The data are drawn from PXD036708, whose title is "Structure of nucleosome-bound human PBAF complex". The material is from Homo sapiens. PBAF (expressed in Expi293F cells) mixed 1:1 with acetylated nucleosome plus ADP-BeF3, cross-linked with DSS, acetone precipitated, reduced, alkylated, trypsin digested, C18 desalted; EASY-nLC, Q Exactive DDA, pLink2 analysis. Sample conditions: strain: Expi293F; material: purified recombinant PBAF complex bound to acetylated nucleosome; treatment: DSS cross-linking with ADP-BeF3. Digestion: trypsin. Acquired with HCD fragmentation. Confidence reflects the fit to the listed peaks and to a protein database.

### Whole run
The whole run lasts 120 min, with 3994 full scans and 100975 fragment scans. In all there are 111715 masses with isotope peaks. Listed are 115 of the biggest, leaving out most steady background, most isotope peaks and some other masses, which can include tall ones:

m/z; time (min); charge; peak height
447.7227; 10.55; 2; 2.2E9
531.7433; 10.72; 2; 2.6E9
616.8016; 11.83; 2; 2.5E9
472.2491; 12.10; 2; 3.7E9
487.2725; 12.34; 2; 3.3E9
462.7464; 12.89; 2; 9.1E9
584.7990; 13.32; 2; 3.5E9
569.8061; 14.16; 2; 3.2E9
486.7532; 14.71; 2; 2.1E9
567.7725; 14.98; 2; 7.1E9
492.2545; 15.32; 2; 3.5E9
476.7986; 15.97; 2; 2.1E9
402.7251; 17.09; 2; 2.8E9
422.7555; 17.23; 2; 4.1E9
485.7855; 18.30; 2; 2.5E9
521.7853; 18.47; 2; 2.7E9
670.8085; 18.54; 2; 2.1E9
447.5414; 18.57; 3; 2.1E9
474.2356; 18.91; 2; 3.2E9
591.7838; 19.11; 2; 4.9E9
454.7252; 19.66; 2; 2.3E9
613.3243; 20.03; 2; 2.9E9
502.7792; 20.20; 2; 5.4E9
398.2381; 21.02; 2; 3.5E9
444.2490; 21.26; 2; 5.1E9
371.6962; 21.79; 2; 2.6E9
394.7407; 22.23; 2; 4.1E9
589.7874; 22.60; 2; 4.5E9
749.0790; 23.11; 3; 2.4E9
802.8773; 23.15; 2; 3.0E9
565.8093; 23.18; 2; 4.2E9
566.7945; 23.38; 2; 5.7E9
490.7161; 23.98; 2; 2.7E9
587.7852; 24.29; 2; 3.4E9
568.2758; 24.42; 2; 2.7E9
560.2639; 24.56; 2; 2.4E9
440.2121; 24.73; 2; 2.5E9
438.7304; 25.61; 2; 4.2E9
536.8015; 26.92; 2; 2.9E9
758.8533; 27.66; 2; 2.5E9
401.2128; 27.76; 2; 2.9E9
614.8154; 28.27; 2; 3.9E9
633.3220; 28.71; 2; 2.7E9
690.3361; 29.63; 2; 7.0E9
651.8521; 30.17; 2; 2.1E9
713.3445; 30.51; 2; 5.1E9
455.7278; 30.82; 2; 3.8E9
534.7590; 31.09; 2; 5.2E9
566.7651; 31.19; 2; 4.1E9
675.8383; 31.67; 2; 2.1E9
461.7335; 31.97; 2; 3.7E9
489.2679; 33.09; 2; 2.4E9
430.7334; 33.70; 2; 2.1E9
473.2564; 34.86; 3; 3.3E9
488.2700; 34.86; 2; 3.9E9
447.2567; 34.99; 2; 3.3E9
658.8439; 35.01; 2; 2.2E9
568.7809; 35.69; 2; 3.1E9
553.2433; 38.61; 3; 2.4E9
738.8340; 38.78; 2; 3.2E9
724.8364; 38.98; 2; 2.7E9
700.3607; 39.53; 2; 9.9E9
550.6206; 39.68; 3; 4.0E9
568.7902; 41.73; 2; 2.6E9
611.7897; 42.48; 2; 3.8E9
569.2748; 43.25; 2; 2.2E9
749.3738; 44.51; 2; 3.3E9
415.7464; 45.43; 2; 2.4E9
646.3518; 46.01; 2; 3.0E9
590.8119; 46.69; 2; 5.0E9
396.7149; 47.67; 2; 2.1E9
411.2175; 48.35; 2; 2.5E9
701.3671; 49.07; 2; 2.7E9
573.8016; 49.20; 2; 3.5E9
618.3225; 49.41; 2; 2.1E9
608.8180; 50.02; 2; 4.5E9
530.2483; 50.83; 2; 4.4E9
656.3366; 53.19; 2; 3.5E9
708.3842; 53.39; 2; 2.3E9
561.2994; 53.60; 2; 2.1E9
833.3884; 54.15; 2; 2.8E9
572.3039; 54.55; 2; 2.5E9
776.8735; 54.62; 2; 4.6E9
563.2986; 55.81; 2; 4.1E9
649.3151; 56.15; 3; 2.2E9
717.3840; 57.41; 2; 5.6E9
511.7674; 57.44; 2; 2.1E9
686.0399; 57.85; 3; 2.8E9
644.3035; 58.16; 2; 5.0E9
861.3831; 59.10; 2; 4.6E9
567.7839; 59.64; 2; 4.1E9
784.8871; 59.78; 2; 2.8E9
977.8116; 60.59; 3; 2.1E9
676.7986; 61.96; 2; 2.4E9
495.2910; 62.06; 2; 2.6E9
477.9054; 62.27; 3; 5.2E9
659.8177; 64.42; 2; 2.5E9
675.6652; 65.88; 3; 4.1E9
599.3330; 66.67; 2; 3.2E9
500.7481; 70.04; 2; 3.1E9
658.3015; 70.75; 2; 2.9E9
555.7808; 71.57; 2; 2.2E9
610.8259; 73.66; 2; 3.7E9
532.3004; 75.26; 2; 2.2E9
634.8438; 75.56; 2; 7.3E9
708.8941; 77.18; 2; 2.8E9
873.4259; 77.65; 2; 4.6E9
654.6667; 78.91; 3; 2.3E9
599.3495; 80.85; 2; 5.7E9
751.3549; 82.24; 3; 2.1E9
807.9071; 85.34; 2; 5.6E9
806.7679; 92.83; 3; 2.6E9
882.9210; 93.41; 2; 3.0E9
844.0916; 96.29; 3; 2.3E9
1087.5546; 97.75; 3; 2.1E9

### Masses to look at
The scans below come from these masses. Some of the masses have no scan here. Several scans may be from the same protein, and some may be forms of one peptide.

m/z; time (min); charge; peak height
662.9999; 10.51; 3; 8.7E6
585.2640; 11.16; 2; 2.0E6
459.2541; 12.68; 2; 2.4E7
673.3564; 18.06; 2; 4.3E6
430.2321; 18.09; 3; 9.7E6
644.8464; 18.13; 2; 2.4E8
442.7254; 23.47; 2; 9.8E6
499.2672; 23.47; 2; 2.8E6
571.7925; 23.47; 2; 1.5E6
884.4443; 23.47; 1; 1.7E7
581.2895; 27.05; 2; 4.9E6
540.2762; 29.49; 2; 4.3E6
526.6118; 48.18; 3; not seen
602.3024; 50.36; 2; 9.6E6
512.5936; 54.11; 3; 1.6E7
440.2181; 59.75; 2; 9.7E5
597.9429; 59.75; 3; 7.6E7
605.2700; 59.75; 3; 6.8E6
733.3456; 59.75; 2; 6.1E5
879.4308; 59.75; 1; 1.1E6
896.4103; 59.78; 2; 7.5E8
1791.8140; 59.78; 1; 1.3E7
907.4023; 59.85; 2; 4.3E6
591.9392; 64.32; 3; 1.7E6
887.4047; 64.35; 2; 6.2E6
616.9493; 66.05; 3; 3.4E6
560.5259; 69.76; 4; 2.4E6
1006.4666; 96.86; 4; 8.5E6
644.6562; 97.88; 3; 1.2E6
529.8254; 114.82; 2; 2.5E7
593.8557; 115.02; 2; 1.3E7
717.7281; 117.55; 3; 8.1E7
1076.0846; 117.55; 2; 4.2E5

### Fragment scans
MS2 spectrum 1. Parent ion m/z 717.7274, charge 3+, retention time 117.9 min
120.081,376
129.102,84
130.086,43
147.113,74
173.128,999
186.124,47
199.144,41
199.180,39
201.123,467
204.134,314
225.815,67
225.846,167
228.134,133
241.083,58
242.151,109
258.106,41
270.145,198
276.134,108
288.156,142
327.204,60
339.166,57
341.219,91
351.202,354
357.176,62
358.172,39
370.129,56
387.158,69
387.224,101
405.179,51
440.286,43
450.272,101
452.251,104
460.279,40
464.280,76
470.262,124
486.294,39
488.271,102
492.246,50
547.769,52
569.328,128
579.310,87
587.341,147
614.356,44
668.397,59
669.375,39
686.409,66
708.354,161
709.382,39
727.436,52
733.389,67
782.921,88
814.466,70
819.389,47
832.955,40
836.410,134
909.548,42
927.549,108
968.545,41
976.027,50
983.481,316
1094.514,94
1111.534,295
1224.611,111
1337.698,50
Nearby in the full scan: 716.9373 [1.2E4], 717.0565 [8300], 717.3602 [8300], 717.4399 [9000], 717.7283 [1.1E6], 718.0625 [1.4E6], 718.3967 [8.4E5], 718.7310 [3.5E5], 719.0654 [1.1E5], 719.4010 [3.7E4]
Best hit: SLSSLVVQLLQFQEEVFGK, probability 99%
From: SWI/SNF complex subunit SMARCC2 (SMARCC2, Q8TAQ2)
Annotation: 120.081 Imm-F | 129.102 y1-H2O | 130.086 y1-NH3 | 147.113 y1 | 173.128 a2 | 186.124 y2-H2O | 199.144 VV internal | 201.123 b2 | 204.134 y2 | 228.134 VQ internal | 242.151 QL internal | 258.106 QE internal | 270.145 b3-H2O | 276.134 QF internal | 288.156 b3 | 327.204 VVQ internal | 341.219 VQL internal | 351.202 y3 | 357.176 b4-H2O | 387.224 SSLV internal | 405.179 FQE internal | 440.286 LVVQ internal | 450.272 y4 | 460.279 a5 | 470.262 b5-H2O | 488.271 b5 | 492.246 y8++ | 569.328 b6-H2O | 579.310 y5 | 587.341 b6 | 668.397 b7-H2O | 686.409 b7 | 708.354 y6 | 733.389 y12++ | 782.921 y13++ | 814.466 b8 | 819.389 y7-NH3 | 836.410 y7 | 909.548 b9-H2O | 927.549 b9 | 976.027 y17++ | 983.481 y8 | 1094.514 y9-NH3 | 1111.534 y9 | 1224.611 y10 | 1337.698 y11

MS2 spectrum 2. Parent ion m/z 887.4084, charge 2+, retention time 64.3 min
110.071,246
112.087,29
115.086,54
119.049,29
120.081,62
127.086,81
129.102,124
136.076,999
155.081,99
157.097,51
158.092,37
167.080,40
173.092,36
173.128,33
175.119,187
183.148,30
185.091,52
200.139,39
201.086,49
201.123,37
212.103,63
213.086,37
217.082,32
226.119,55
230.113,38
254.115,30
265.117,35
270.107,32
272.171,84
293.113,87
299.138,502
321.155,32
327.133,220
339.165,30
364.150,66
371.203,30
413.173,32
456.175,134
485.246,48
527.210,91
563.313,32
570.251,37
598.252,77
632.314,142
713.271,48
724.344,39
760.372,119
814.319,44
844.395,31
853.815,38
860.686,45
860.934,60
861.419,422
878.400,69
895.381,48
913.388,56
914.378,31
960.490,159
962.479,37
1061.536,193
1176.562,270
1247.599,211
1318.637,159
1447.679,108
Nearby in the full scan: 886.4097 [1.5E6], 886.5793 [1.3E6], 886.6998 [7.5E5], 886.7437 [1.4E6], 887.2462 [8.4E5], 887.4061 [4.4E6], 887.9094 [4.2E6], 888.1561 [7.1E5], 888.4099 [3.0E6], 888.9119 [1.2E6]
Best hit: YYEAADTVTQFD(-h2o)NVR, probability 90%
From: SWI/SNF complex subunit SMARCC2 (SMARCC2, Q8TAQ2)
Annotation: 112.087 Imm-R-NH3 | 120.081 Imm-F | 136.076 Imm-Y | 158.092 y1-NH3 | 173.092 EA-CO internal | 173.128 TV-CO internal | 175.119 y1 | 201.086 EA internal | 201.123 TV internal | 212.103 TQ-H2O internal | 217.082 DT internal | 230.113 TQ internal | 265.117 YE-CO internal | 293.113 YE internal | 299.138 a2 | 327.133 b2 | 364.150 YEA internal | 371.203 y3-NH3 | 456.175 b3 | 485.246 y4 | 527.210 b4 | 570.251 a5 | 598.252 b5 | 632.314 y5 | 713.271 b6 | 724.344 y13++ | 760.372 y6 | 814.319 b7 | 844.395 y7-NH3 | 861.419 y7 | 878.400 precursor-H2O++ | 895.381 b8-H2O | 913.388 b8 | 960.490 y8 | 1061.536 y9 | 1176.562 y10 | 1247.599 y11 | 1318.637 y12 | 1447.679 y13

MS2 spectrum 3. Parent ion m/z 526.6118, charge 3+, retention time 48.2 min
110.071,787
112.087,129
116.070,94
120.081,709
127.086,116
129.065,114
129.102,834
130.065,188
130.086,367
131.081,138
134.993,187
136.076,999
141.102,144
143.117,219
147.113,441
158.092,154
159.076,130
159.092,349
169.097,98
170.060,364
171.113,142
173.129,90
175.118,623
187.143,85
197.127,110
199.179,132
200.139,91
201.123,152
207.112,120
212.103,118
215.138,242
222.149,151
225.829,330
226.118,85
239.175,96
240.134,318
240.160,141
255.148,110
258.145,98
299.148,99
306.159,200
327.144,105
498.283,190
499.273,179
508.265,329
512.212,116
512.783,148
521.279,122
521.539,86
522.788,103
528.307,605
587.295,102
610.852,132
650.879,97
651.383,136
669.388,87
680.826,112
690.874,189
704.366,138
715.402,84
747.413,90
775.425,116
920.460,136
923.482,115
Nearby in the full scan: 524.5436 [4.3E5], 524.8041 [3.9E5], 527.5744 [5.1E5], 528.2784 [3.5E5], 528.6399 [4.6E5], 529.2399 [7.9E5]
Best hit: unidentified

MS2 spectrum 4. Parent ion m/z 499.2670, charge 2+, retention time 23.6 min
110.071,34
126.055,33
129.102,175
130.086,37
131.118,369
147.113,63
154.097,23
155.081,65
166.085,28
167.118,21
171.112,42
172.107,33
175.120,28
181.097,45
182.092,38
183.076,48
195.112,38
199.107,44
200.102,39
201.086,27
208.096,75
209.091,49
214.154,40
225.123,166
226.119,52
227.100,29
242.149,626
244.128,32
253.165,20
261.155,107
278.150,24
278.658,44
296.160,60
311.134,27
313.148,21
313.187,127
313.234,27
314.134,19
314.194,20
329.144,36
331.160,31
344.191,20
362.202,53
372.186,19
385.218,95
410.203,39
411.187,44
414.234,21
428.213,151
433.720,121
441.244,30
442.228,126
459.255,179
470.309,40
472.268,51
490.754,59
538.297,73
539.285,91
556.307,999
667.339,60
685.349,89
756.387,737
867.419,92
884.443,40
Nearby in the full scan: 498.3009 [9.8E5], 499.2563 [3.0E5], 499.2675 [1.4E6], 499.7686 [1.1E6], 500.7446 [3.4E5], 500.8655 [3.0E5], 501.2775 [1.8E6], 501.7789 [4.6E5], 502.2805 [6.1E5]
Best hit: IQAEPPTNK, probability 99%
From: SWI/SNF complex subunit SMARCC2 (SMARCC2, Q8TAQ2)
Annotation: 129.102 y1-H2O | 130.086 y1-NH3 | 147.113 y1 | 167.118 PP-CO internal | 171.112 PT-CO internal | 172.107 QA-CO internal | 181.097 PT-H2O internal | 183.076 AE-H2O internal | 195.112 PP internal | 199.107 PT internal | 200.102 QA internal | 201.086 AE internal | 209.091 EP-H2O internal | 214.154 a2 | 225.123 b2-NH3 | 227.100 EP internal | 242.149 b2 | 244.128 y2-NH3 | 261.155 y2 | 278.658 y5++ | 296.160 b3-NH3 | 311.134 QAE-H2O internal | 313.148 PTN internal | 313.187 b3 | 329.144 QAE internal | 344.191 y3-H2O | 362.202 y3 | 410.203 PPTN internal | 414.234 a4 | 433.720 y8-H2O++ | 441.244 y4-H2O | 442.228 b4 | 459.255 y4 | 490.754 precursor-NH3++ | 538.297 y5-H2O | 539.285 b5 | 556.307 y5 | 667.339 y6-H2O | 685.349 y6 | 756.387 y7 | 867.419 y8-NH3 | 884.443 y8

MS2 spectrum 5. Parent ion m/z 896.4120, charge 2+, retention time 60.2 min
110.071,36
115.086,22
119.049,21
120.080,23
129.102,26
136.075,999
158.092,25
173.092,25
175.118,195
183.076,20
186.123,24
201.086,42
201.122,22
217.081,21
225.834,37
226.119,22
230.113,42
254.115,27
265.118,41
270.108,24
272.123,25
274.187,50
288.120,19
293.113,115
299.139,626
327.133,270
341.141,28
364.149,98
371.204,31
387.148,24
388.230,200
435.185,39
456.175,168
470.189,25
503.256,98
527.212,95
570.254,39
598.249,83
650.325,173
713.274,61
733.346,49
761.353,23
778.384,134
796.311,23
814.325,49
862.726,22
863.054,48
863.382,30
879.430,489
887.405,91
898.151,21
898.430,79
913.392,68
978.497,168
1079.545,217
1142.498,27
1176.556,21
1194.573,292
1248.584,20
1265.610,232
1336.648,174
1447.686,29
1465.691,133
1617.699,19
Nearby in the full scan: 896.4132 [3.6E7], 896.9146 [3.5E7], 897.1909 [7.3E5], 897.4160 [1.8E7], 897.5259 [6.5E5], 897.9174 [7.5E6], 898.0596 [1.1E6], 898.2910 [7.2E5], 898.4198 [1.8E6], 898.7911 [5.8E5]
Relative to scan 2, the neutral mass is about 18.01 Da heavier. Recurring here: scan 2's b2, b3, b4, b5, b6, b7, b8 and y1. Moved by the same mass: scan 2's y4 to 503.256, y5 to 650.325, y6 to 778.384, y7 to 879.430, y8 to 978.497.
Best hit: YYEAADTVTQFDNVR, probability 99%
From: SWI/SNF complex subunit SMARCC2 (SMARCC2, Q8TAQ2)
Annotation: 120.080 Imm-F | 136.075 Imm-Y | 158.092 y1-NH3 | 173.092 EA-CO internal | 175.118 y1 | 183.076 EA-H2O internal | 201.086 EA internal | 201.122 TV internal | 217.081 DT internal | 230.113 TQ internal | 254.115 EAA-H2O internal | 265.118 YE-CO internal | 270.108 ADT-H2O internal | 272.123 EAA internal | 274.187 y2 | 288.120 ADT internal | 293.113 YE internal | 299.139 a2 | 327.133 b2 | 364.149 YEA internal | 371.204 y3-NH3 | 387.148 EAAD internal | 388.230 y3 | 435.185 YEAA internal | 456.175 b3 | 503.256 y4 | 527.212 b4 | 570.254 a5 | 598.249 b5 | 650.325 y5 | 713.274 b6 | 733.346 y13++ | 761.353 y6-NH3 | 778.384 y6 | 796.311 b7-H2O | 814.325 b7 | 879.430 y7 | 887.405 precursor-H2O++ | 913.392 b8 | 978.497 y8 | 1079.545 y9 | 1142.498 b10 | 1176.556 y10-H2O | 1194.573 y10 | 1248.584 y11-NH3 | 1265.610 y11 | 1336.648 y12 | 1447.686 y13-H2O | 1465.691 y13 | 1617.699 b14

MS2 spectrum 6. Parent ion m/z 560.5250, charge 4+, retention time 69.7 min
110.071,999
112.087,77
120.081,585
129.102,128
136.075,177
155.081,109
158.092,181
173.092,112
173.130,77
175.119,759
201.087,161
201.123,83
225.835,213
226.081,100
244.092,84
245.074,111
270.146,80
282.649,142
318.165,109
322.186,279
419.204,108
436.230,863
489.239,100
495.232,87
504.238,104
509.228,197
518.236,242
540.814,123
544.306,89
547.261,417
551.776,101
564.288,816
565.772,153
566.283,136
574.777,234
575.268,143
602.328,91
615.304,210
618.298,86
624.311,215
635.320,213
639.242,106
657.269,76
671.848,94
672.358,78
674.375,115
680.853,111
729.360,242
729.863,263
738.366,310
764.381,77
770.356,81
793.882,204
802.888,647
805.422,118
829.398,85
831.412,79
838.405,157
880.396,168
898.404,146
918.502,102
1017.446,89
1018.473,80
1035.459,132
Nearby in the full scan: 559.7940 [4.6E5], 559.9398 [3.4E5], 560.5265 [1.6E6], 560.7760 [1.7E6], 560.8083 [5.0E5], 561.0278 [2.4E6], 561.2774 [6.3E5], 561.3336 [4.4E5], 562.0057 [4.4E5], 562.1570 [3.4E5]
Best hit: ENFEHIQHIVIDEAQNFR, probability 99%
From: Schlafen family member 11 (SLFN11, Q7Z7L1)
Annotation: 110.071 Imm-H | 112.087 Imm-R-NH3 | 120.081 Imm-F | 158.092 y1-NH3 | 173.092 EA-CO internal | 175.119 y1 | 201.087 EA internal | 226.081 b2-H2O | 244.092 b2 | 245.074 DE internal | 282.649 y4++ | 318.165 y5++ | 322.186 y2 | 419.204 y3-NH3 | 436.230 y3 | 509.228 b8-H2O++ | 518.236 b8++ | 547.261 y4-NH3 | 564.288 y4 | 565.772 b9-H2O++ | 574.777 b9++ | 615.304 b10-H2O++ | 618.298 y5-NH3 | 624.311 b10++ | 635.320 y5 | 671.848 b11-H2O++ | 680.853 b11++ | 729.360 b12-H2O++ | 729.863 b12-H2O++ M+1 | 738.366 b12++ | 793.882 b13-H2O++ | 802.888 b13++ | 829.398 b14-H2O++ | 838.405 b14++ | 880.396 b7-H2O | 898.404 b7 | 1017.446 b8-H2O | 1035.459 b8

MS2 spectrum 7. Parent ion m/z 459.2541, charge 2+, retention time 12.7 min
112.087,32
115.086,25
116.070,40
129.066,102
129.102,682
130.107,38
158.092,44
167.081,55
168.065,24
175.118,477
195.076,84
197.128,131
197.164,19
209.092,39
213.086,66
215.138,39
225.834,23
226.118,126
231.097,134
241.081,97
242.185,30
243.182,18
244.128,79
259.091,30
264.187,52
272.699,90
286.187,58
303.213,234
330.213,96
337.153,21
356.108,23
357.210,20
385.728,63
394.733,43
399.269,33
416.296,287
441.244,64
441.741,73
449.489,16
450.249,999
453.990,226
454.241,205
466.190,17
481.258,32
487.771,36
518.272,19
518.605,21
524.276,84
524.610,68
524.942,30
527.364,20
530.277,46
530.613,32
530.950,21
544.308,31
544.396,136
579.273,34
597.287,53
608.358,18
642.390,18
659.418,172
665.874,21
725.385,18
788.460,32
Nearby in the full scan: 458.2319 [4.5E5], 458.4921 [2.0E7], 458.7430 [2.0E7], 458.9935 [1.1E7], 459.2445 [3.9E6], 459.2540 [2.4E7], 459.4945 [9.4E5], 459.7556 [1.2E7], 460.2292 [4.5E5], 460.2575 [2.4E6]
Best hit: Q(deam)EDKIKR, probability 99%
From: Protein fantom (RPGRIP1L, Q68CZ1)
Annotation: 112.087 Imm-R-NH3 | 158.092 y1-NH3 | 175.118 y1 | 231.097 a2 | 241.081 b2-H2O | 242.185 KI internal | 244.128 DK internal | 259.091 b2 | 264.187 y4-NH3++ | 272.699 y4++ | 286.187 y2-NH3 | 303.213 y2 | 330.213 y5++ | 356.108 b3-H2O | 357.210 DKI internal | 385.728 y6-H2O++ | 394.733 y6++ | 399.269 y3-NH3 | 416.296 y3 | 450.249 precursor-H2O++ | 527.364 y4-NH3 | 544.396 y4 | 597.287 b5-H2O | 642.390 y5-NH3 | 659.418 y5 | 725.385 b6-H2O | 788.460 y6

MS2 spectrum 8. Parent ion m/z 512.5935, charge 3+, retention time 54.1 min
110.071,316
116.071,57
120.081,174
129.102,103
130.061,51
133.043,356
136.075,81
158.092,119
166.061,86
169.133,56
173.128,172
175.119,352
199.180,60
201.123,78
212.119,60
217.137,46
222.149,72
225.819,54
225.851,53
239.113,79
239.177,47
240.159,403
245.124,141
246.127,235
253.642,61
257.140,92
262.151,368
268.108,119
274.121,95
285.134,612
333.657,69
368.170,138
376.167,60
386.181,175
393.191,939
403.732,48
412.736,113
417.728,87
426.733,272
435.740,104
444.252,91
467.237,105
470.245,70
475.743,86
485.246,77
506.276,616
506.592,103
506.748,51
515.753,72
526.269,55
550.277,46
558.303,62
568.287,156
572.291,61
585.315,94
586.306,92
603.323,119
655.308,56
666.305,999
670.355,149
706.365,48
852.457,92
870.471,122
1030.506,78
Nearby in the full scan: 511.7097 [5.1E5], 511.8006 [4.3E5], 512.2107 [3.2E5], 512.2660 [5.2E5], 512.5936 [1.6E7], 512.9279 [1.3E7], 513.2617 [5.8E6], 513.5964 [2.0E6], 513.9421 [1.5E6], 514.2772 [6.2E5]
Best hit: unidentified

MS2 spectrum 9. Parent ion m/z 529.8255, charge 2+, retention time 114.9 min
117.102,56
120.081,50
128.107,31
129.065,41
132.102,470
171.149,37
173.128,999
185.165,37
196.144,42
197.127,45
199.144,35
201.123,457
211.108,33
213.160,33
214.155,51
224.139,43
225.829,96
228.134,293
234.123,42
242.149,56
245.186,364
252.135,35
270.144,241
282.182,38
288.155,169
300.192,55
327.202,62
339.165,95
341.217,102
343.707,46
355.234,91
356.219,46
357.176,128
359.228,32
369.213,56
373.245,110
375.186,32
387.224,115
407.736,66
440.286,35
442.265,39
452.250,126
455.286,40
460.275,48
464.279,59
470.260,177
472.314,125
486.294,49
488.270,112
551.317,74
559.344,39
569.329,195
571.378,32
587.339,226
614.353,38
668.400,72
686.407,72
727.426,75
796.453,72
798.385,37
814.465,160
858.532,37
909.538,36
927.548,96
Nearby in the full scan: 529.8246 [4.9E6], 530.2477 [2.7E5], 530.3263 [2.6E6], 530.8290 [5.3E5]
Relative to scan 1, this peptide measures about 1092.52 Da lighter. The peaks in common include that scan's b2, b3, b5, b6, b7, b8 and b9.
Best hit: SLSSLVVQLL, probability 99%
From: SWI/SNF complex subunit SMARCC2 (SMARCC2, Q8TAQ2)
Annotation: 132.102 y1 | 171.149 VV-CO internal | 173.128 a2 | 185.165 LV-CO internal | 199.144 VV internal | 201.123 b2 | 213.160 LV internal | 214.155 QL-CO internal | 228.134 VQ internal | 242.149 QL internal | 245.186 y2 | 270.144 b3-H2O | 282.182 SLV-H2O internal | 288.155 b3 | 300.192 SLV internal | 327.202 VVQ internal | 341.217 VQL internal | 355.234 y3-H2O | 356.219 y3-NH3 | 357.176 b4-H2O | 373.245 y3 | 375.186 b4 | 387.224 SSLV internal | 440.286 LVVQ internal | 455.286 y4-NH3 | 460.275 a5 | 470.260 b5-H2O | 472.314 y4 | 488.270 b5 | 559.344 a6 | 569.329 b6-H2O | 571.378 y5 | 587.339 b6 | 668.400 b7-H2O | 686.407 b7 | 796.453 b8-H2O | 814.465 b8 | 858.532 y8 | 909.538 b9-H2O | 927.548 b9

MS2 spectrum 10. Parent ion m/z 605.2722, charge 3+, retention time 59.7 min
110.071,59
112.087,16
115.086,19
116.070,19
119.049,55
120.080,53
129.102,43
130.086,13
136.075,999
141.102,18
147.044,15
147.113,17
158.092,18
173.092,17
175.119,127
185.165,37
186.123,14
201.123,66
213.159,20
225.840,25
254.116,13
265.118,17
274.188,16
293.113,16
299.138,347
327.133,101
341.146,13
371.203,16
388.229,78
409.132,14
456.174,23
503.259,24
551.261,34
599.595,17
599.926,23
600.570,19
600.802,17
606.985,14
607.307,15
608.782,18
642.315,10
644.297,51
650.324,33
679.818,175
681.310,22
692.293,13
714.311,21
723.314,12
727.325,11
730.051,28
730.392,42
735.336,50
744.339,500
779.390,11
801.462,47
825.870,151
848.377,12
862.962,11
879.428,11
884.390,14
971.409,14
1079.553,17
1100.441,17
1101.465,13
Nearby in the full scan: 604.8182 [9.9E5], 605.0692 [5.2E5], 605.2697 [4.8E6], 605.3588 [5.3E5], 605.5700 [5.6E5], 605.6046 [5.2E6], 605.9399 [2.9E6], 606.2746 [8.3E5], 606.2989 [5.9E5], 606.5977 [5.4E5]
Against scan 5, this peptide measures about 21.99 Da heavier. The peaks in common include scan 5's b3, y1, y2, y3, y4, y5, y7 and y9. Shifted by that mass, divided by the ion's charge: that scan's y13++ to 744.339.
Best hit: YYEAADTVTQFDNVR with a sodium ion in place of a proton (+21.982 Da); the site is not settled, probability 90%
From: SWI/SNF complex subunit SMARCC2 (SMARCC2, Q8TAQ2)
Annotation: 112.087 Imm-R-NH3 | 120.080 Imm-F | 136.075 Imm-Y | 158.092 y1-NH3 | 175.119 y1 | 201.123 TV internal | 265.118 YE-CO internal | 274.188 y2 | 293.113 YE internal | 299.138 a2 | 327.133 b2 | 371.203 y3-NH3 | 388.229 y3 | 409.132 EAAD(na) internal | 456.174 b3 | 503.259 y4 | 599.595 precursor-NH3+++ | 599.926 precursor-NH3+++ M+1 | 608.782 y10++ | 644.297 y11++ | 650.324 y5 | 679.818 y12++ | 735.336 y13-H2O++ | 744.339 y13++ | 825.870 y14++ | 879.428 y7 | 1079.553 y9

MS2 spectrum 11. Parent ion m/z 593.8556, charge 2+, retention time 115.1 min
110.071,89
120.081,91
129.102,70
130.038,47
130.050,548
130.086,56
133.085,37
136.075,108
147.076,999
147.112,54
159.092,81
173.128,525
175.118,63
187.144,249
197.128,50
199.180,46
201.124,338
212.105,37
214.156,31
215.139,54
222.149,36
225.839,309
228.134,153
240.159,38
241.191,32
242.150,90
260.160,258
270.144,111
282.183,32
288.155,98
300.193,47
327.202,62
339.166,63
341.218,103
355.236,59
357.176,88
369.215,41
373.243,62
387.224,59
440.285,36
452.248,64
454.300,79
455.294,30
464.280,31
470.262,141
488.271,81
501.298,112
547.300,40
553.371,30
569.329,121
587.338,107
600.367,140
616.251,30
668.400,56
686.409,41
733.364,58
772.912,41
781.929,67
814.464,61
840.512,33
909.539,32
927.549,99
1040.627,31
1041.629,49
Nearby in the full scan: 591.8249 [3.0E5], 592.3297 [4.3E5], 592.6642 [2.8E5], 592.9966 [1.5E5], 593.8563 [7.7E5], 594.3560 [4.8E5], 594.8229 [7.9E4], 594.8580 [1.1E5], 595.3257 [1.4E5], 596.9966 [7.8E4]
Against scan 9, the neutral mass is about 128.06 Da heavier. Recurring here: that scan's b2, b3, b5, b6, b7, b8 and b9. Shifted by that mass: scan 9's y1 to 260.160 (y2 here), y2 to 373.243 (y3 here), y3 to 501.298 (y4 here), y4 to 600.367 (y5 here).
Best hit: SLSSLVVQLLQ, probability 99%
From: SWI/SNF complex subunit SMARCC2 (SMARCC2, Q8TAQ2)
Annotation: 130.050 y1-NH3 | 147.076 y1 | 173.128 a2 | 201.124 b2 | 228.134 VQ internal | 242.150 y2-H2O | 260.160 y2 | 270.144 b3-H2O | 282.183 SLV-H2O internal | 288.155 b3 | 300.193 SLV internal | 327.202 VVQ internal | 341.218 VQL internal | 355.236 y3-H2O | 357.176 b4-H2O | 373.243 y3 | 387.224 SSLV internal | 440.285 LVVQ internal | 454.300 VQLL internal | 470.262 b5-H2O | 488.271 b5 | 501.298 y4 | 569.329 b6-H2O | 587.338 b6 | 600.367 y5 | 668.400 b7-H2O | 686.409 b7 | 814.464 b8 | 909.539 b9-H2O | 927.549 b9 | 1040.627 b10

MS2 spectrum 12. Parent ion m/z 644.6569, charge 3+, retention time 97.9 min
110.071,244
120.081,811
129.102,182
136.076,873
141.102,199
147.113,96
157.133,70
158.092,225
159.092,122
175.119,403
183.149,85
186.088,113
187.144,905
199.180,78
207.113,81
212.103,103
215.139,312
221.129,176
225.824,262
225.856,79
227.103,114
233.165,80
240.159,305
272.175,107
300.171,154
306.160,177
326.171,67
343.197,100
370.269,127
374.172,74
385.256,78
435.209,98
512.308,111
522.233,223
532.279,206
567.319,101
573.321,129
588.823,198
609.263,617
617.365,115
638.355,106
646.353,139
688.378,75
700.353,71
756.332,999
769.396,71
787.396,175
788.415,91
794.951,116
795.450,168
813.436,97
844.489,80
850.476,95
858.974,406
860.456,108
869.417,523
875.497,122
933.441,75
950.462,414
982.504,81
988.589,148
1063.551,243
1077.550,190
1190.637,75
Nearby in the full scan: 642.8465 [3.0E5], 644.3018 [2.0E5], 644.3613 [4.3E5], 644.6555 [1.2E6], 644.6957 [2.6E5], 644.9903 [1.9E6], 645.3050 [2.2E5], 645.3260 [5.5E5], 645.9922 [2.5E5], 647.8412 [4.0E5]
Best hit: not identified

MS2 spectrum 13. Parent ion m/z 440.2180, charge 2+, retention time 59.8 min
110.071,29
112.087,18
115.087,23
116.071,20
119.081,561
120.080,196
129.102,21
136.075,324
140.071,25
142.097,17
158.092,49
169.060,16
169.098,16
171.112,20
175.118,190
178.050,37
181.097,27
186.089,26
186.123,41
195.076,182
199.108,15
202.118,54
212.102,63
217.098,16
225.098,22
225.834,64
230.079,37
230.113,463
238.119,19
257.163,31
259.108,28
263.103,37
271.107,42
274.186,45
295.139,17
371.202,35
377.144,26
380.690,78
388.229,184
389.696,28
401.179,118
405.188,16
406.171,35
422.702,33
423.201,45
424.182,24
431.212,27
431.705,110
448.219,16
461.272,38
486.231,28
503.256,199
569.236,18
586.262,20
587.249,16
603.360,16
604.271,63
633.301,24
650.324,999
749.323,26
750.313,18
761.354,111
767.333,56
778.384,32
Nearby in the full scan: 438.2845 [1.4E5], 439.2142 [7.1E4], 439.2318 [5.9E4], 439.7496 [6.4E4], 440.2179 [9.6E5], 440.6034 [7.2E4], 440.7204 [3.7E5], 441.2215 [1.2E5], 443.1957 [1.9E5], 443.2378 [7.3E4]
Against scan 5, this peptide measures about 912.39 Da lighter. Recurring here: scan 5's y1, y2, y3, y4, y5 and y6. Shifted by that mass: that scan's b10 to 230.113 (b2 here).
Best hit: TQFDNVR, probability 99%
From: SWI/SNF complex subunit SMARCC2 (SMARCC2, Q8TAQ2)
Annotation: 112.087 Imm-R-NH3 | 120.080 Imm-F | 158.092 y1-NH3 | 175.118 y1 | 202.118 a2 | 212.102 b2-H2O | 230.079 DN internal | 230.113 b2 | 257.163 y2-NH3 | 263.103 FD internal | 274.186 y2 | 371.202 y3-NH3 | 377.144 FDN internal | 380.690 y6-H2O++ | 388.229 y3 | 389.696 y6++ | 431.212 precursor-H2O++ | 431.705 precursor-NH3++ | 486.231 y4-NH3 | 503.256 y4 | 633.301 y5-NH3 | 650.324 y5 | 761.354 y6-NH3 | 778.384 y6

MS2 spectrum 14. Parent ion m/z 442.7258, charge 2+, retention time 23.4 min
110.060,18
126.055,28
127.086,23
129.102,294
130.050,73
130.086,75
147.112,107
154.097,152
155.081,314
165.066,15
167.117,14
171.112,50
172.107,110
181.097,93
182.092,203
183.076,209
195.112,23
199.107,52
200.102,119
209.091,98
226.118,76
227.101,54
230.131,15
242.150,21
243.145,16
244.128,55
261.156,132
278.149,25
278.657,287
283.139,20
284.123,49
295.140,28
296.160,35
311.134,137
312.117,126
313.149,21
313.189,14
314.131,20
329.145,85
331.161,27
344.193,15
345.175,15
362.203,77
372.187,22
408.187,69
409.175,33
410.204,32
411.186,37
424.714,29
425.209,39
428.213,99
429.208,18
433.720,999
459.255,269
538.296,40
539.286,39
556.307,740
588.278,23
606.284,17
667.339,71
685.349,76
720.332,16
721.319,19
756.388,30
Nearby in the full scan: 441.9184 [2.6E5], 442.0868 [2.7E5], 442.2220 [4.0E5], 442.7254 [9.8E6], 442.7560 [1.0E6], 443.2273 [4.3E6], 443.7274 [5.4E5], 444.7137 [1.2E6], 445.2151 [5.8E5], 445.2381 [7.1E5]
Compared with scan 4, the neutral mass is about 113.08 Da lighter. The two peak together, so the shorter may have broken off the longer in the ion source. Shared peaks include that scan's y1, y2, y3, y4, y5, y5++, y6 and y7. Shifted by that mass: that scan's b3 to 200.102 (b2 here), b4 to 329.145 (b3 here).
Best hit: QAEPPTNK, probability 99%
From: SWI/SNF complex subunit SMARCC2 (SMARCC2, Q8TAQ2)
Annotation: 129.102 y1-H2O | 130.086 y1-NH3 | 147.112 y1 | 167.117 PP-CO internal | 171.112 PT-CO internal | 172.107 a2 | 181.097 PT-H2O internal | 182.092 b2-H2O | 183.076 b2-NH3 | 195.112 PP internal | 199.107 PT internal | 200.102 b2 | 209.091 EP-H2O internal | 227.101 EP internal | 230.131 y4++ | 243.145 y2-H2O | 244.128 y2-NH3 | 261.156 y2 | 278.149 PPT-H2O internal | 278.657 y5++ | 295.140 PTN-H2O internal | 296.160 PPT internal | 311.134 b3-H2O | 312.117 b3-NH3 | 313.149 PTN internal | 329.145 b3 | 344.193 y3-H2O | 345.175 y3-NH3 | 362.203 y3 | 408.187 b4-H2O | 409.175 b4-NH3 | 410.204 PPTN internal | 433.720 precursor-H2O++ | 459.255 y4 | 538.296 y5-H2O | 539.286 y5-NH3 | 556.307 y5 | 606.284 b6-H2O | 667.339 y6-H2O | 685.349 y6 | 720.332 b7-H2O | 721.319 b7-NH3 | 756.388 y7

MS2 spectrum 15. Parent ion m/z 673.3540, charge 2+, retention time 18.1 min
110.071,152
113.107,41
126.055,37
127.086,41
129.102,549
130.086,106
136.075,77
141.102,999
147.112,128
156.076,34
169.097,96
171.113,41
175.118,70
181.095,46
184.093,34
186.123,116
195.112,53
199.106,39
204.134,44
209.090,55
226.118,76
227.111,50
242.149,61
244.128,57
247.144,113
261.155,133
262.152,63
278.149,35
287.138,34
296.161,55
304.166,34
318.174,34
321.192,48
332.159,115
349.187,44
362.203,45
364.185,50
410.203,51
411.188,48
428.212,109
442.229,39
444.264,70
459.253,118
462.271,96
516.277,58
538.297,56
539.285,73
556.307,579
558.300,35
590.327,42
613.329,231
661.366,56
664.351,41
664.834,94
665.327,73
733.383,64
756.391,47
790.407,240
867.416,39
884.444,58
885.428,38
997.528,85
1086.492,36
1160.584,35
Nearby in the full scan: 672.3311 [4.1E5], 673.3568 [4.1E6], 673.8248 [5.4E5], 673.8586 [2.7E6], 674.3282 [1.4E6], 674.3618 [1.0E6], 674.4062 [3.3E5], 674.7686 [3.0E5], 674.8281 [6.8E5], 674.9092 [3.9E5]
Best hit: (cam)-KYIQAEPPTNK, probability 45%; alternatively K(cam)YIQAEPPTNK, probability 45%
Localization is not certain.
From: SWI/SNF complex subunit SMARCC2 (SMARCC2, Q8TAQ2)
Annotation (first sequence): 129.102 y1-H2O | 130.086 y1-NH3 | 136.075 Imm-Y | 147.112 y1 | 171.113 PT-CO internal | 181.095 PT-H2O internal | 186.123 b1 | 195.112 PP internal | 199.106 PT internal | 242.149 IQ internal | 244.128 y2-NH3 | 261.155 y2 | 278.149 PPT-H2O internal | 296.161 PPT internal | 321.192 a2 | 332.159 b2-NH3 | 349.187 b2 | 362.203 y3 | 410.203 PPTN internal | 442.229 y4-NH3 | 444.264 b3-H2O | 459.253 y4 | 462.271 b3 | 538.297 y5-H2O | 539.285 y5-NH3 | 556.307 y5 | 590.327 b4 | 661.366 b5 | 664.351 precursor-H2O++ | 756.391 y7 | 790.407 b6 | 867.416 y8-NH3 | 884.444 y8 | 997.528 y9 | 1160.584 y10

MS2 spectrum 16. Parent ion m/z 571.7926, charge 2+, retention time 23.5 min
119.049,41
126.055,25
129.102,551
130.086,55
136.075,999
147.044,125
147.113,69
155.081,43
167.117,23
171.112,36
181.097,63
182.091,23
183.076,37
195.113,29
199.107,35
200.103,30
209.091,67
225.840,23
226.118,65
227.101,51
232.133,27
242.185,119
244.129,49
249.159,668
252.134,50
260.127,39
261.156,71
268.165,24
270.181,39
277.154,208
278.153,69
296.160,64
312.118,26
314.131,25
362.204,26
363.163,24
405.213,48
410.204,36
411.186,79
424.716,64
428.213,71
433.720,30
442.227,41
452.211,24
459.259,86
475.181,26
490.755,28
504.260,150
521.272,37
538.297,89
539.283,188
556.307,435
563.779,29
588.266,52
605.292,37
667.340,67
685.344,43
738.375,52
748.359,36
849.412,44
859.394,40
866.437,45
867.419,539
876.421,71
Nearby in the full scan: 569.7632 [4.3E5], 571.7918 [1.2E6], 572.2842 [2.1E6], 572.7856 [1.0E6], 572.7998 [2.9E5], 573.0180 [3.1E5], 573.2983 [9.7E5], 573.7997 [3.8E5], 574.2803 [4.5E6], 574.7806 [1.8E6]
Against scan 4, the neutral mass is about 145.05 Da heavier. The two peak together, so the shorter may have broken off the longer in the ion source. Shared peaks include scan 4's y1, y2, y3, y4 and y5.
Best hit: YIQAE(-h2o)PPTNK, probability 80%; alternatively something else, probability 20%
From: SWI/SNF complex subunit SMARCC2 (SMARCC2, Q8TAQ2), if the peptide is right
Annotation: 129.102 y1-H2O | 130.086 y1-NH3 | 136.075 Imm-Y | 147.113 y1 | 155.081 AE(-h2o)-CO internal | 167.117 PP-CO internal | 171.112 PT-CO internal | 181.097 E(-h2o)P-CO internal | 183.076 AE(-h2o) internal | 195.113 PP internal | 199.107 PT internal | 200.103 QA internal | 209.091 E(-h2o)P internal | 244.129 y2-NH3 | 249.159 a2 | 261.156 y2 | 277.154 b2 | 296.160 PPT internal | 362.204 y3 | 405.213 b3 | 410.204 PPTN internal | 424.716 y8-H2O++ | 433.720 y8++ | 442.227 y4-NH3 | 459.259 y4 | 538.297 y5-H2O | 539.283 y5-NH3 | 556.307 y5 | 667.340 y6 | 738.375 y7 | 849.412 y8-NH3 | 866.437 y8

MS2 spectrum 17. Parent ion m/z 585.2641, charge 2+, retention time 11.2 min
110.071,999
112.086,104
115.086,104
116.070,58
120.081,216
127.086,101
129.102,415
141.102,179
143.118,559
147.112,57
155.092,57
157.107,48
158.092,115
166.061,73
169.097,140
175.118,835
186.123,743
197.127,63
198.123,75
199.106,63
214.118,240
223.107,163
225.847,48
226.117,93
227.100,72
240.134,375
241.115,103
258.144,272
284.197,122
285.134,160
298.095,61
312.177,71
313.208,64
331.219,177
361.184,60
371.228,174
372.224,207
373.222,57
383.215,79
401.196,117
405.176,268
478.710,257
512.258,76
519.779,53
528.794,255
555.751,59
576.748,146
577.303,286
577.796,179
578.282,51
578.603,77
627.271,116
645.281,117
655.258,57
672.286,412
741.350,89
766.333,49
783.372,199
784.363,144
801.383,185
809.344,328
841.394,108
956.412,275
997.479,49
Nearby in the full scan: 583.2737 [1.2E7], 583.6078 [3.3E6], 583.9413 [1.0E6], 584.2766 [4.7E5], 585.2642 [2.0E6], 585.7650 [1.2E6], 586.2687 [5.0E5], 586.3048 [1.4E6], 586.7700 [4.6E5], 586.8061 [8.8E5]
Best hit: NVFHC(cam)EAHR, probability 99%
From: Schlafen family member 11 (SLFN11, Q7Z7L1) (or a close relative)
Annotation: 110.071 Imm-H | 112.086 Imm-R-NH3 | 120.081 Imm-F | 157.107 y1-H2O | 158.092 y1-NH3 | 175.118 y1 | 186.123 a2 | 214.118 b2 | 241.115 b4-NH3++ | 285.134 FH internal | 298.095 HC(cam) internal | 312.177 y2 | 361.184 b3 | 383.215 y3 | 405.176 y6++ | 478.710 y7++ | 512.258 y4 | 576.748 precursor-NH3++ | 655.258 y5-NH3 | 672.286 y5 | 809.344 y6 | 956.412 y7

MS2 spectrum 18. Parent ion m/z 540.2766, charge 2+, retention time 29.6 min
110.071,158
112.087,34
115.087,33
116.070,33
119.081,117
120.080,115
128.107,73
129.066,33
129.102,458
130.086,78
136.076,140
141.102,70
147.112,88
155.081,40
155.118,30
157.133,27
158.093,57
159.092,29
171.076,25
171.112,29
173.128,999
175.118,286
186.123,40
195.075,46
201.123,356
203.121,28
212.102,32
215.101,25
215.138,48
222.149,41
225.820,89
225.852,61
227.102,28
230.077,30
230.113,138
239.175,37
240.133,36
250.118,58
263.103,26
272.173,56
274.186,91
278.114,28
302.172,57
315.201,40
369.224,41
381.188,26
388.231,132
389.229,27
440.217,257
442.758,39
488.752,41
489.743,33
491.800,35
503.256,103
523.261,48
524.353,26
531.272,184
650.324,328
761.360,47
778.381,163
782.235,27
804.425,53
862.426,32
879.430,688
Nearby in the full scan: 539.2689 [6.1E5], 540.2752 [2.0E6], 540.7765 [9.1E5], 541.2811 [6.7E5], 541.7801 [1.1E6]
Relative to scan 13, the neutral mass is about 200.12 Da heavier. The peaks in common include scan 13's y1, y2, y3, y4, y5 and y6.
Best hit: TVTQFDNVR, probability 99%
From: SWI/SNF complex subunit SMARCC2 (SMARCC2, Q8TAQ2)
Annotation: 112.087 Imm-R-NH3 | 120.080 Imm-F | 158.093 y1-NH3 | 173.128 a2 | 175.118 y1 | 201.123 b2 | 212.102 TQ-H2O internal | 230.077 DN internal | 230.113 TQ internal | 263.103 FD internal | 274.186 y2 | 302.172 b3 | 388.231 y3 | 440.217 y7++ | 503.256 y4 | 531.272 precursor-H2O++ | 650.324 y5 | 761.360 y6-NH3 | 778.381 y6 | 879.430 y7

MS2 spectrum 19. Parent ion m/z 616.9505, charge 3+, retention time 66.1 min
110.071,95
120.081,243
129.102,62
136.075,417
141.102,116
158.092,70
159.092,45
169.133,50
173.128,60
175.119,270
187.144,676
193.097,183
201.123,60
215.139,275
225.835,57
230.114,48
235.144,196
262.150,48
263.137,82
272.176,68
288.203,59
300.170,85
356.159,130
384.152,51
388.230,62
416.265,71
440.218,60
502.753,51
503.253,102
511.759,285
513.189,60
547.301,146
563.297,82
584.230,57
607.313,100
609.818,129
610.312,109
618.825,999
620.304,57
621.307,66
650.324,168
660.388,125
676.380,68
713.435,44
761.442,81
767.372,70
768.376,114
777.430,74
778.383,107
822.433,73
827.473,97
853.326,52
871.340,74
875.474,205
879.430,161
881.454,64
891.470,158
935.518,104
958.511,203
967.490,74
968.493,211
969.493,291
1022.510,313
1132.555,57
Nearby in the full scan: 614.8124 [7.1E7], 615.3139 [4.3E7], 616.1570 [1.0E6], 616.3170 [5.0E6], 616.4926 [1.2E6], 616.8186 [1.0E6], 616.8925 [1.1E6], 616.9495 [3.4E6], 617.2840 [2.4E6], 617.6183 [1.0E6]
Compared with scan 5, this peptide measures about 57.02 Da heavier. The peaks in common include that scan's y1, y3, y4, y5, y6 and y7. Shifted by that mass: that scan's b2 to 384.152, b4 to 584.230, b7 to 871.340.
Best hit: (cam)-YYEAADTVTQFDNVR, probability 70%; alternatively something else, probability 30%
From: SWI/SNF complex subunit SMARCC2 (SMARCC2, Q8TAQ2), if the peptide is right
Annotation: 120.081 Imm-F | 136.075 Imm-Y | 158.092 y1-NH3 | 175.119 y1 | 193.097 a1 | 356.159 a2 | 384.152 b2 | 388.230 y3 | 440.218 y7++ | 503.253 y4 | 584.230 b4 | 650.324 y5 | 778.383 y6 | 853.326 b7-H2O | 871.340 b7 | 879.430 y7

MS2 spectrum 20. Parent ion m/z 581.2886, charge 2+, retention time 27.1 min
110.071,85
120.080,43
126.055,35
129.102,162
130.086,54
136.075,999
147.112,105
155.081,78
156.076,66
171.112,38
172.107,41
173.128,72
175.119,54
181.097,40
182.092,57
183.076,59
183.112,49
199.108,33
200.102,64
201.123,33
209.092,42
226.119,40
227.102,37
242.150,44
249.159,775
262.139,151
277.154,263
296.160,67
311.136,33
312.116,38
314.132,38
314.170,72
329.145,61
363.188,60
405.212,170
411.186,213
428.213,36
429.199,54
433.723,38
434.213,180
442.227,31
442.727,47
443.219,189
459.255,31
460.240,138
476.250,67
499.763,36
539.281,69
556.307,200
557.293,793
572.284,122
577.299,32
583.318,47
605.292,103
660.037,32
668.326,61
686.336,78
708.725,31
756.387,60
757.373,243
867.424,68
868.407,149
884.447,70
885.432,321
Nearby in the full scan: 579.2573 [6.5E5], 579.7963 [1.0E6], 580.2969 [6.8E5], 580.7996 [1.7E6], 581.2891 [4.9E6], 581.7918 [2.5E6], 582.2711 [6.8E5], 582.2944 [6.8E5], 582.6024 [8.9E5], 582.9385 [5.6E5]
Best hit: YIQAEPPTN(deam)K, probability 99%
From: SWI/SNF complex subunit SMARCC2 (SMARCC2, Q8TAQ2)
Annotation: 129.102 y1-H2O | 130.086 y1-NH3 | 136.075 Imm-Y | 147.112 y1 | 171.112 PT-CO internal | 172.107 QA-CO internal | 181.097 PT-H2O internal | 199.108 PT internal | 200.102 QA internal | 209.092 EP-H2O internal | 227.102 EP internal | 242.150 IQ internal | 249.159 a2 | 262.139 y2 | 277.154 b2 | 296.160 PPT internal | 311.136 QAE-H2O internal | 314.132 PTN(deam) internal | 329.145 QAE internal | 363.188 y3 | 405.212 b3 | 411.186 PPTN(deam) internal | 434.213 y8-H2O++ | 442.227 y4-H2O | 443.219 y8++ | 460.240 y4 | 476.250 b4 | 499.763 y9++ | 539.281 y5-H2O | 557.293 y5 | 572.284 precursor-H2O++ | 577.299 a5 | 605.292 b5 | 668.326 y6-H2O | 686.336 y6 | 757.373 y7 | 867.424 y8-H2O | 868.407 y8-NH3 | 885.432 y8

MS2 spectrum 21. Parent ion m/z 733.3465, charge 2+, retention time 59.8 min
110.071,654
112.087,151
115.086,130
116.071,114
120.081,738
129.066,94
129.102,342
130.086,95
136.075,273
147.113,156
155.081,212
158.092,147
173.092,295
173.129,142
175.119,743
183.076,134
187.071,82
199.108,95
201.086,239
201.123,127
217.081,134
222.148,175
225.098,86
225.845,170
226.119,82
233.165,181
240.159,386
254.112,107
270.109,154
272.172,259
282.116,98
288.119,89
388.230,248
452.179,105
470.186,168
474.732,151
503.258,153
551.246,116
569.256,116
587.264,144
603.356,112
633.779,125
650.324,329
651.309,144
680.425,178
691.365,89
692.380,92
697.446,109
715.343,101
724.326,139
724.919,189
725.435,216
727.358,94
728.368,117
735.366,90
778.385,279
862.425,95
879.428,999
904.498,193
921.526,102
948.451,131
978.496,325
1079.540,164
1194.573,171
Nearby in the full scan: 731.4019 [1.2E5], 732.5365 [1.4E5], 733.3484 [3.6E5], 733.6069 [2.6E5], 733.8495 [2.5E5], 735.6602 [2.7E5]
Relative to scan 5, the neutral mass is about 326.13 Da lighter. Shared peaks include scan 5's y3, y4, y5, y6, y7, y8, y9 and y10. Shifted by that mass: that scan's b4 to 201.086 (b2 here), b8 to 587.264 (b6 here).
Best hit: EAADTVTQFDNVR, probability 99%
From: SWI/SNF complex subunit SMARCC2 (SMARCC2, Q8TAQ2)
Annotation: 112.087 Imm-R-NH3 | 120.081 Imm-F | 158.092 y1-NH3 | 173.092 a2 | 173.129 TV-CO internal | 175.119 y1 | 183.076 b2-H2O | 187.071 AD internal | 201.086 b2 | 201.123 TV internal | 217.081 DT internal | 254.112 b3-H2O | 270.109 ADT-H2O internal | 288.119 ADT internal | 388.230 y3 | 470.186 b5-H2O | 503.258 y4 | 569.256 b6-H2O | 587.264 b6 | 650.324 y5 | 778.385 y6 | 879.428 y7 | 978.496 y8 | 1079.540 y9 | 1194.573 y10

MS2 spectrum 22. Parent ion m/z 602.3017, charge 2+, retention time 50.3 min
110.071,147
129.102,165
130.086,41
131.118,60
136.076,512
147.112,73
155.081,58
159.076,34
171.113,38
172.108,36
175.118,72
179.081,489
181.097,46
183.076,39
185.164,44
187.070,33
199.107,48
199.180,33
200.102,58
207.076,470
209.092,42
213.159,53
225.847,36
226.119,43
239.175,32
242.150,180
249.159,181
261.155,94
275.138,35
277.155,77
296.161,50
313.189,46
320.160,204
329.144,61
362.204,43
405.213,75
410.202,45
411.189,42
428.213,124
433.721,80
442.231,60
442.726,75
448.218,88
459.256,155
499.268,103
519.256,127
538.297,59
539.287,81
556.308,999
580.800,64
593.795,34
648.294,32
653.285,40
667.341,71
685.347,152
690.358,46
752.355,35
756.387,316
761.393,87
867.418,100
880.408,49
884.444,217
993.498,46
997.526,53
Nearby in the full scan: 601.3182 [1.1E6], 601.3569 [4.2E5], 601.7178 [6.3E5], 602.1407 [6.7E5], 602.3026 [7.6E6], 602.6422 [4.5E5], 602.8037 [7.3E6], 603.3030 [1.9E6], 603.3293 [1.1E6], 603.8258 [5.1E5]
Relative to scan 4, this peptide measures about 206.07 Da heavier. The peaks in common include scan 4's y1, y2, y3, y4, y5, y6, y7 and y8. Shifted by that mass: scan 4's b2 to 448.218 (b3 here), b3 to 519.256 (b4 here), b4 to 648.294 (b5 here).
Best hit: (carb)-YIQAEPPTNK, probability 90%
From: SWI/SNF complex subunit SMARCC2 (SMARCC2, Q8TAQ2)
Annotation: 129.102 y1-H2O | 130.086 y1-NH3 | 136.076 Imm-Y | 147.112 y1 | 171.113 PT-CO internal | 172.108 QA-CO internal | 179.081 a1 | 181.097 PT-H2O internal | 199.107 PT internal | 200.102 QA internal | 207.076 b1 | 242.150 IQ internal | 261.155 y2 | 296.161 PPT internal | 313.189 IQA internal | 320.160 b2 | 329.144 QAE internal | 362.204 y3 | 410.202 PPTN internal | 433.721 y8-H2O++ | 442.231 y4-NH3 | 442.726 y8++ | 448.218 b3 | 459.256 y4 | 499.268 y9++ | 519.256 b4 | 538.297 y5-H2O | 539.287 y5-NH3 | 556.308 y5 | 593.795 precursor-NH3++ | 648.294 b5 | 667.341 y6-H2O | 685.347 y6 | 756.387 y7 | 867.418 y8-NH3 | 884.444 y8 | 997.526 y9

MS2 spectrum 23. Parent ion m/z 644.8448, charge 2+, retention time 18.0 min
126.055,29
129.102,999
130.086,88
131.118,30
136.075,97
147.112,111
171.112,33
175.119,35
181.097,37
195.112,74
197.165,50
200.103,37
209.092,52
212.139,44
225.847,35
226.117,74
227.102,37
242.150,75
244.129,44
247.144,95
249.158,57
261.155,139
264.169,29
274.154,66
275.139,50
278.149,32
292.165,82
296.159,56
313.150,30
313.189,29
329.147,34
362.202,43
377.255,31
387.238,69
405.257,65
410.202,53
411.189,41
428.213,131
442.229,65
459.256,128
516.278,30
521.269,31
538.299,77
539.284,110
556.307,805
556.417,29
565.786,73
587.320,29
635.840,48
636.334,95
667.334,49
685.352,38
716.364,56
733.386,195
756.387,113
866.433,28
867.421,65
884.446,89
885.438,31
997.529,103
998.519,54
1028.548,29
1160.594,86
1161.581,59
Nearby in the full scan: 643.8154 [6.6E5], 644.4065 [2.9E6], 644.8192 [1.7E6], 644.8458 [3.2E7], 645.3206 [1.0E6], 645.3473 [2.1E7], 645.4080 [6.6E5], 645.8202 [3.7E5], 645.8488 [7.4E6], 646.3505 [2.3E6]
Relative to scan 4, the neutral mass is about 291.16 Da heavier. The peaks in common include scan 4's y1, y2, y3, y4, y5, y6, y7 and y8. Shifted by that mass: scan 4's b4 to 733.386 (b6 here).
Best hit: KYIQAEPPTNK, probability 99%
From: SWI/SNF complex subunit SMARCC2 (SMARCC2, Q8TAQ2)
Annotation: 129.102 y1-H2O | 130.086 y1-NH3 | 136.075 Imm-Y | 147.112 y1 | 195.112 PP internal | 200.103 QA internal | 209.092 EP-H2O internal | 227.102 EP internal | 242.150 IQ internal | 244.129 y2-NH3 | 261.155 y2 | 264.169 a2 | 274.154 b2-H2O | 275.139 b2-NH3 | 278.149 PPT-H2O internal | 292.165 b2 | 296.159 PPT internal | 313.150 PTN internal | 313.189 IQA internal | 329.147 QAE internal | 362.202 y3 | 377.255 a3 | 387.238 b3-H2O | 410.202 PPTN internal | 442.229 y4-NH3 | 459.256 y4 | 516.278 b4-NH3 | 538.299 y5-H2O | 539.284 y5-NH3 | 556.307 y5 | 587.320 b5-NH3 | 635.840 precursor-H2O++ | 636.334 precursor-NH3++ | 667.334 y6-H2O | 685.352 y6 | 716.364 b6-NH3 | 733.386 b6 | 756.387 y7 | 866.433 y8-H2O | 867.421 y8-NH3 | 884.446 y8 | 997.529 y9 | 1028.548 b9 | 1160.594 y10

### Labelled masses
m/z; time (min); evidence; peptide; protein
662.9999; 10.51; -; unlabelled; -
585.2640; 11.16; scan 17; NVFHC(cam)EAHR; SLFN11 (or a close relative)
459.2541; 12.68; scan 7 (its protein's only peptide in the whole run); Q(deam)EDKIKR; RPGRIP1L (rests on one peptide)
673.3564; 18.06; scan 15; (cam)-KYIQAEPPTNK (site uncertain); SMARCC2
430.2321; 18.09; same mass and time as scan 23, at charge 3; KYIQAEPPTNK; SMARCC2
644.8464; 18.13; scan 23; KYIQAEPPTNK; SMARCC2
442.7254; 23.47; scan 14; QAEPPTNK; SMARCC2
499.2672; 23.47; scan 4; IQAEPPTNK; SMARCC2
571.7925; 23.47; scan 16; YIQAE(-h2o)PPTNK (uncertain); SMARCC2, if the peptide is right
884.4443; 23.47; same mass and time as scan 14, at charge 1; QAEPPTNK; SMARCC2
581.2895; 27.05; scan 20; YIQAEPPTN(deam)K; SMARCC2
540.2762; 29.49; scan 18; TVTQFDNVR; SMARCC2
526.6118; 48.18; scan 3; unlabelled; -
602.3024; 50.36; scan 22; (carb)-YIQAEPPTNK; SMARCC2
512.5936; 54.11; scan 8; unlabelled; -
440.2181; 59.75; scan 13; TQFDNVR; SMARCC2
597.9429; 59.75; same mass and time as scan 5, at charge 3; YYEAADTVTQFDNVR; SMARCC2
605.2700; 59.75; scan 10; YYEAADTVTQFDNVR and a sodium ion in place of a proton (+21.982 Da), position not fixed by the fragments; SMARCC2
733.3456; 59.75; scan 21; EAADTVTQFDNVR; SMARCC2
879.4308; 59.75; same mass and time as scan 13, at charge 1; TQFDNVR; SMARCC2
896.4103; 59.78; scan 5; YYEAADTVTQFDNVR; SMARCC2
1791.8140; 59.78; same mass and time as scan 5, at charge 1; YYEAADTVTQFDNVR; SMARCC2
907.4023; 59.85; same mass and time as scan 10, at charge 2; YYEAADTVTQFDNVR, carrying a sodium ion in place of a proton (+21.982 Da) at an undetermined site; SMARCC2
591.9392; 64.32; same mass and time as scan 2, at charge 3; YYEAADTVTQFD(-h2o)NVR; SMARCC2
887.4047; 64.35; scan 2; YYEAADTVTQFD(-h2o)NVR; SMARCC2
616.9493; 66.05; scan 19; (cam)-YYEAADTVTQFDNVR (uncertain); SMARCC2, if the peptide is right
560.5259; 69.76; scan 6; ENFEHIQHIVIDEAQNFR; SLFN11
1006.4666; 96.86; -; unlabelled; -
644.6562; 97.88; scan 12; unlabelled; -
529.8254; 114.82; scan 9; SLSSLVVQLL; SMARCC2
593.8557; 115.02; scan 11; SLSSLVVQLLQ; SMARCC2
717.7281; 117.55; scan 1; SLSSLVVQLLQFQEEVFGK; SMARCC2
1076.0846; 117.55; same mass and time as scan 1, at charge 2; SLSSLVVQLLQFQEEVFGK; SMARCC2

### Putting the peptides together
- Scans 1, 2, 4, 5, 9, 10, 11, 13, 14, 15, 18, 20, 21, 22 and 23: 11 peptides of SWI/SNF complex subunit SMARCC2 (SMARCC2, Q8TAQ2). These scans cover residues 14-28 and 37-66 of its 1214 residues. Scans 16 and 19 may belong here too.
- Scans 6 and 17: 2 peptides of Schlafen family member 11 (SLFN11, Q7Z7L1). These scans cover residues 618-626 and 657-674 of its 901 residues. 1 of the peptides could also come from a close relative.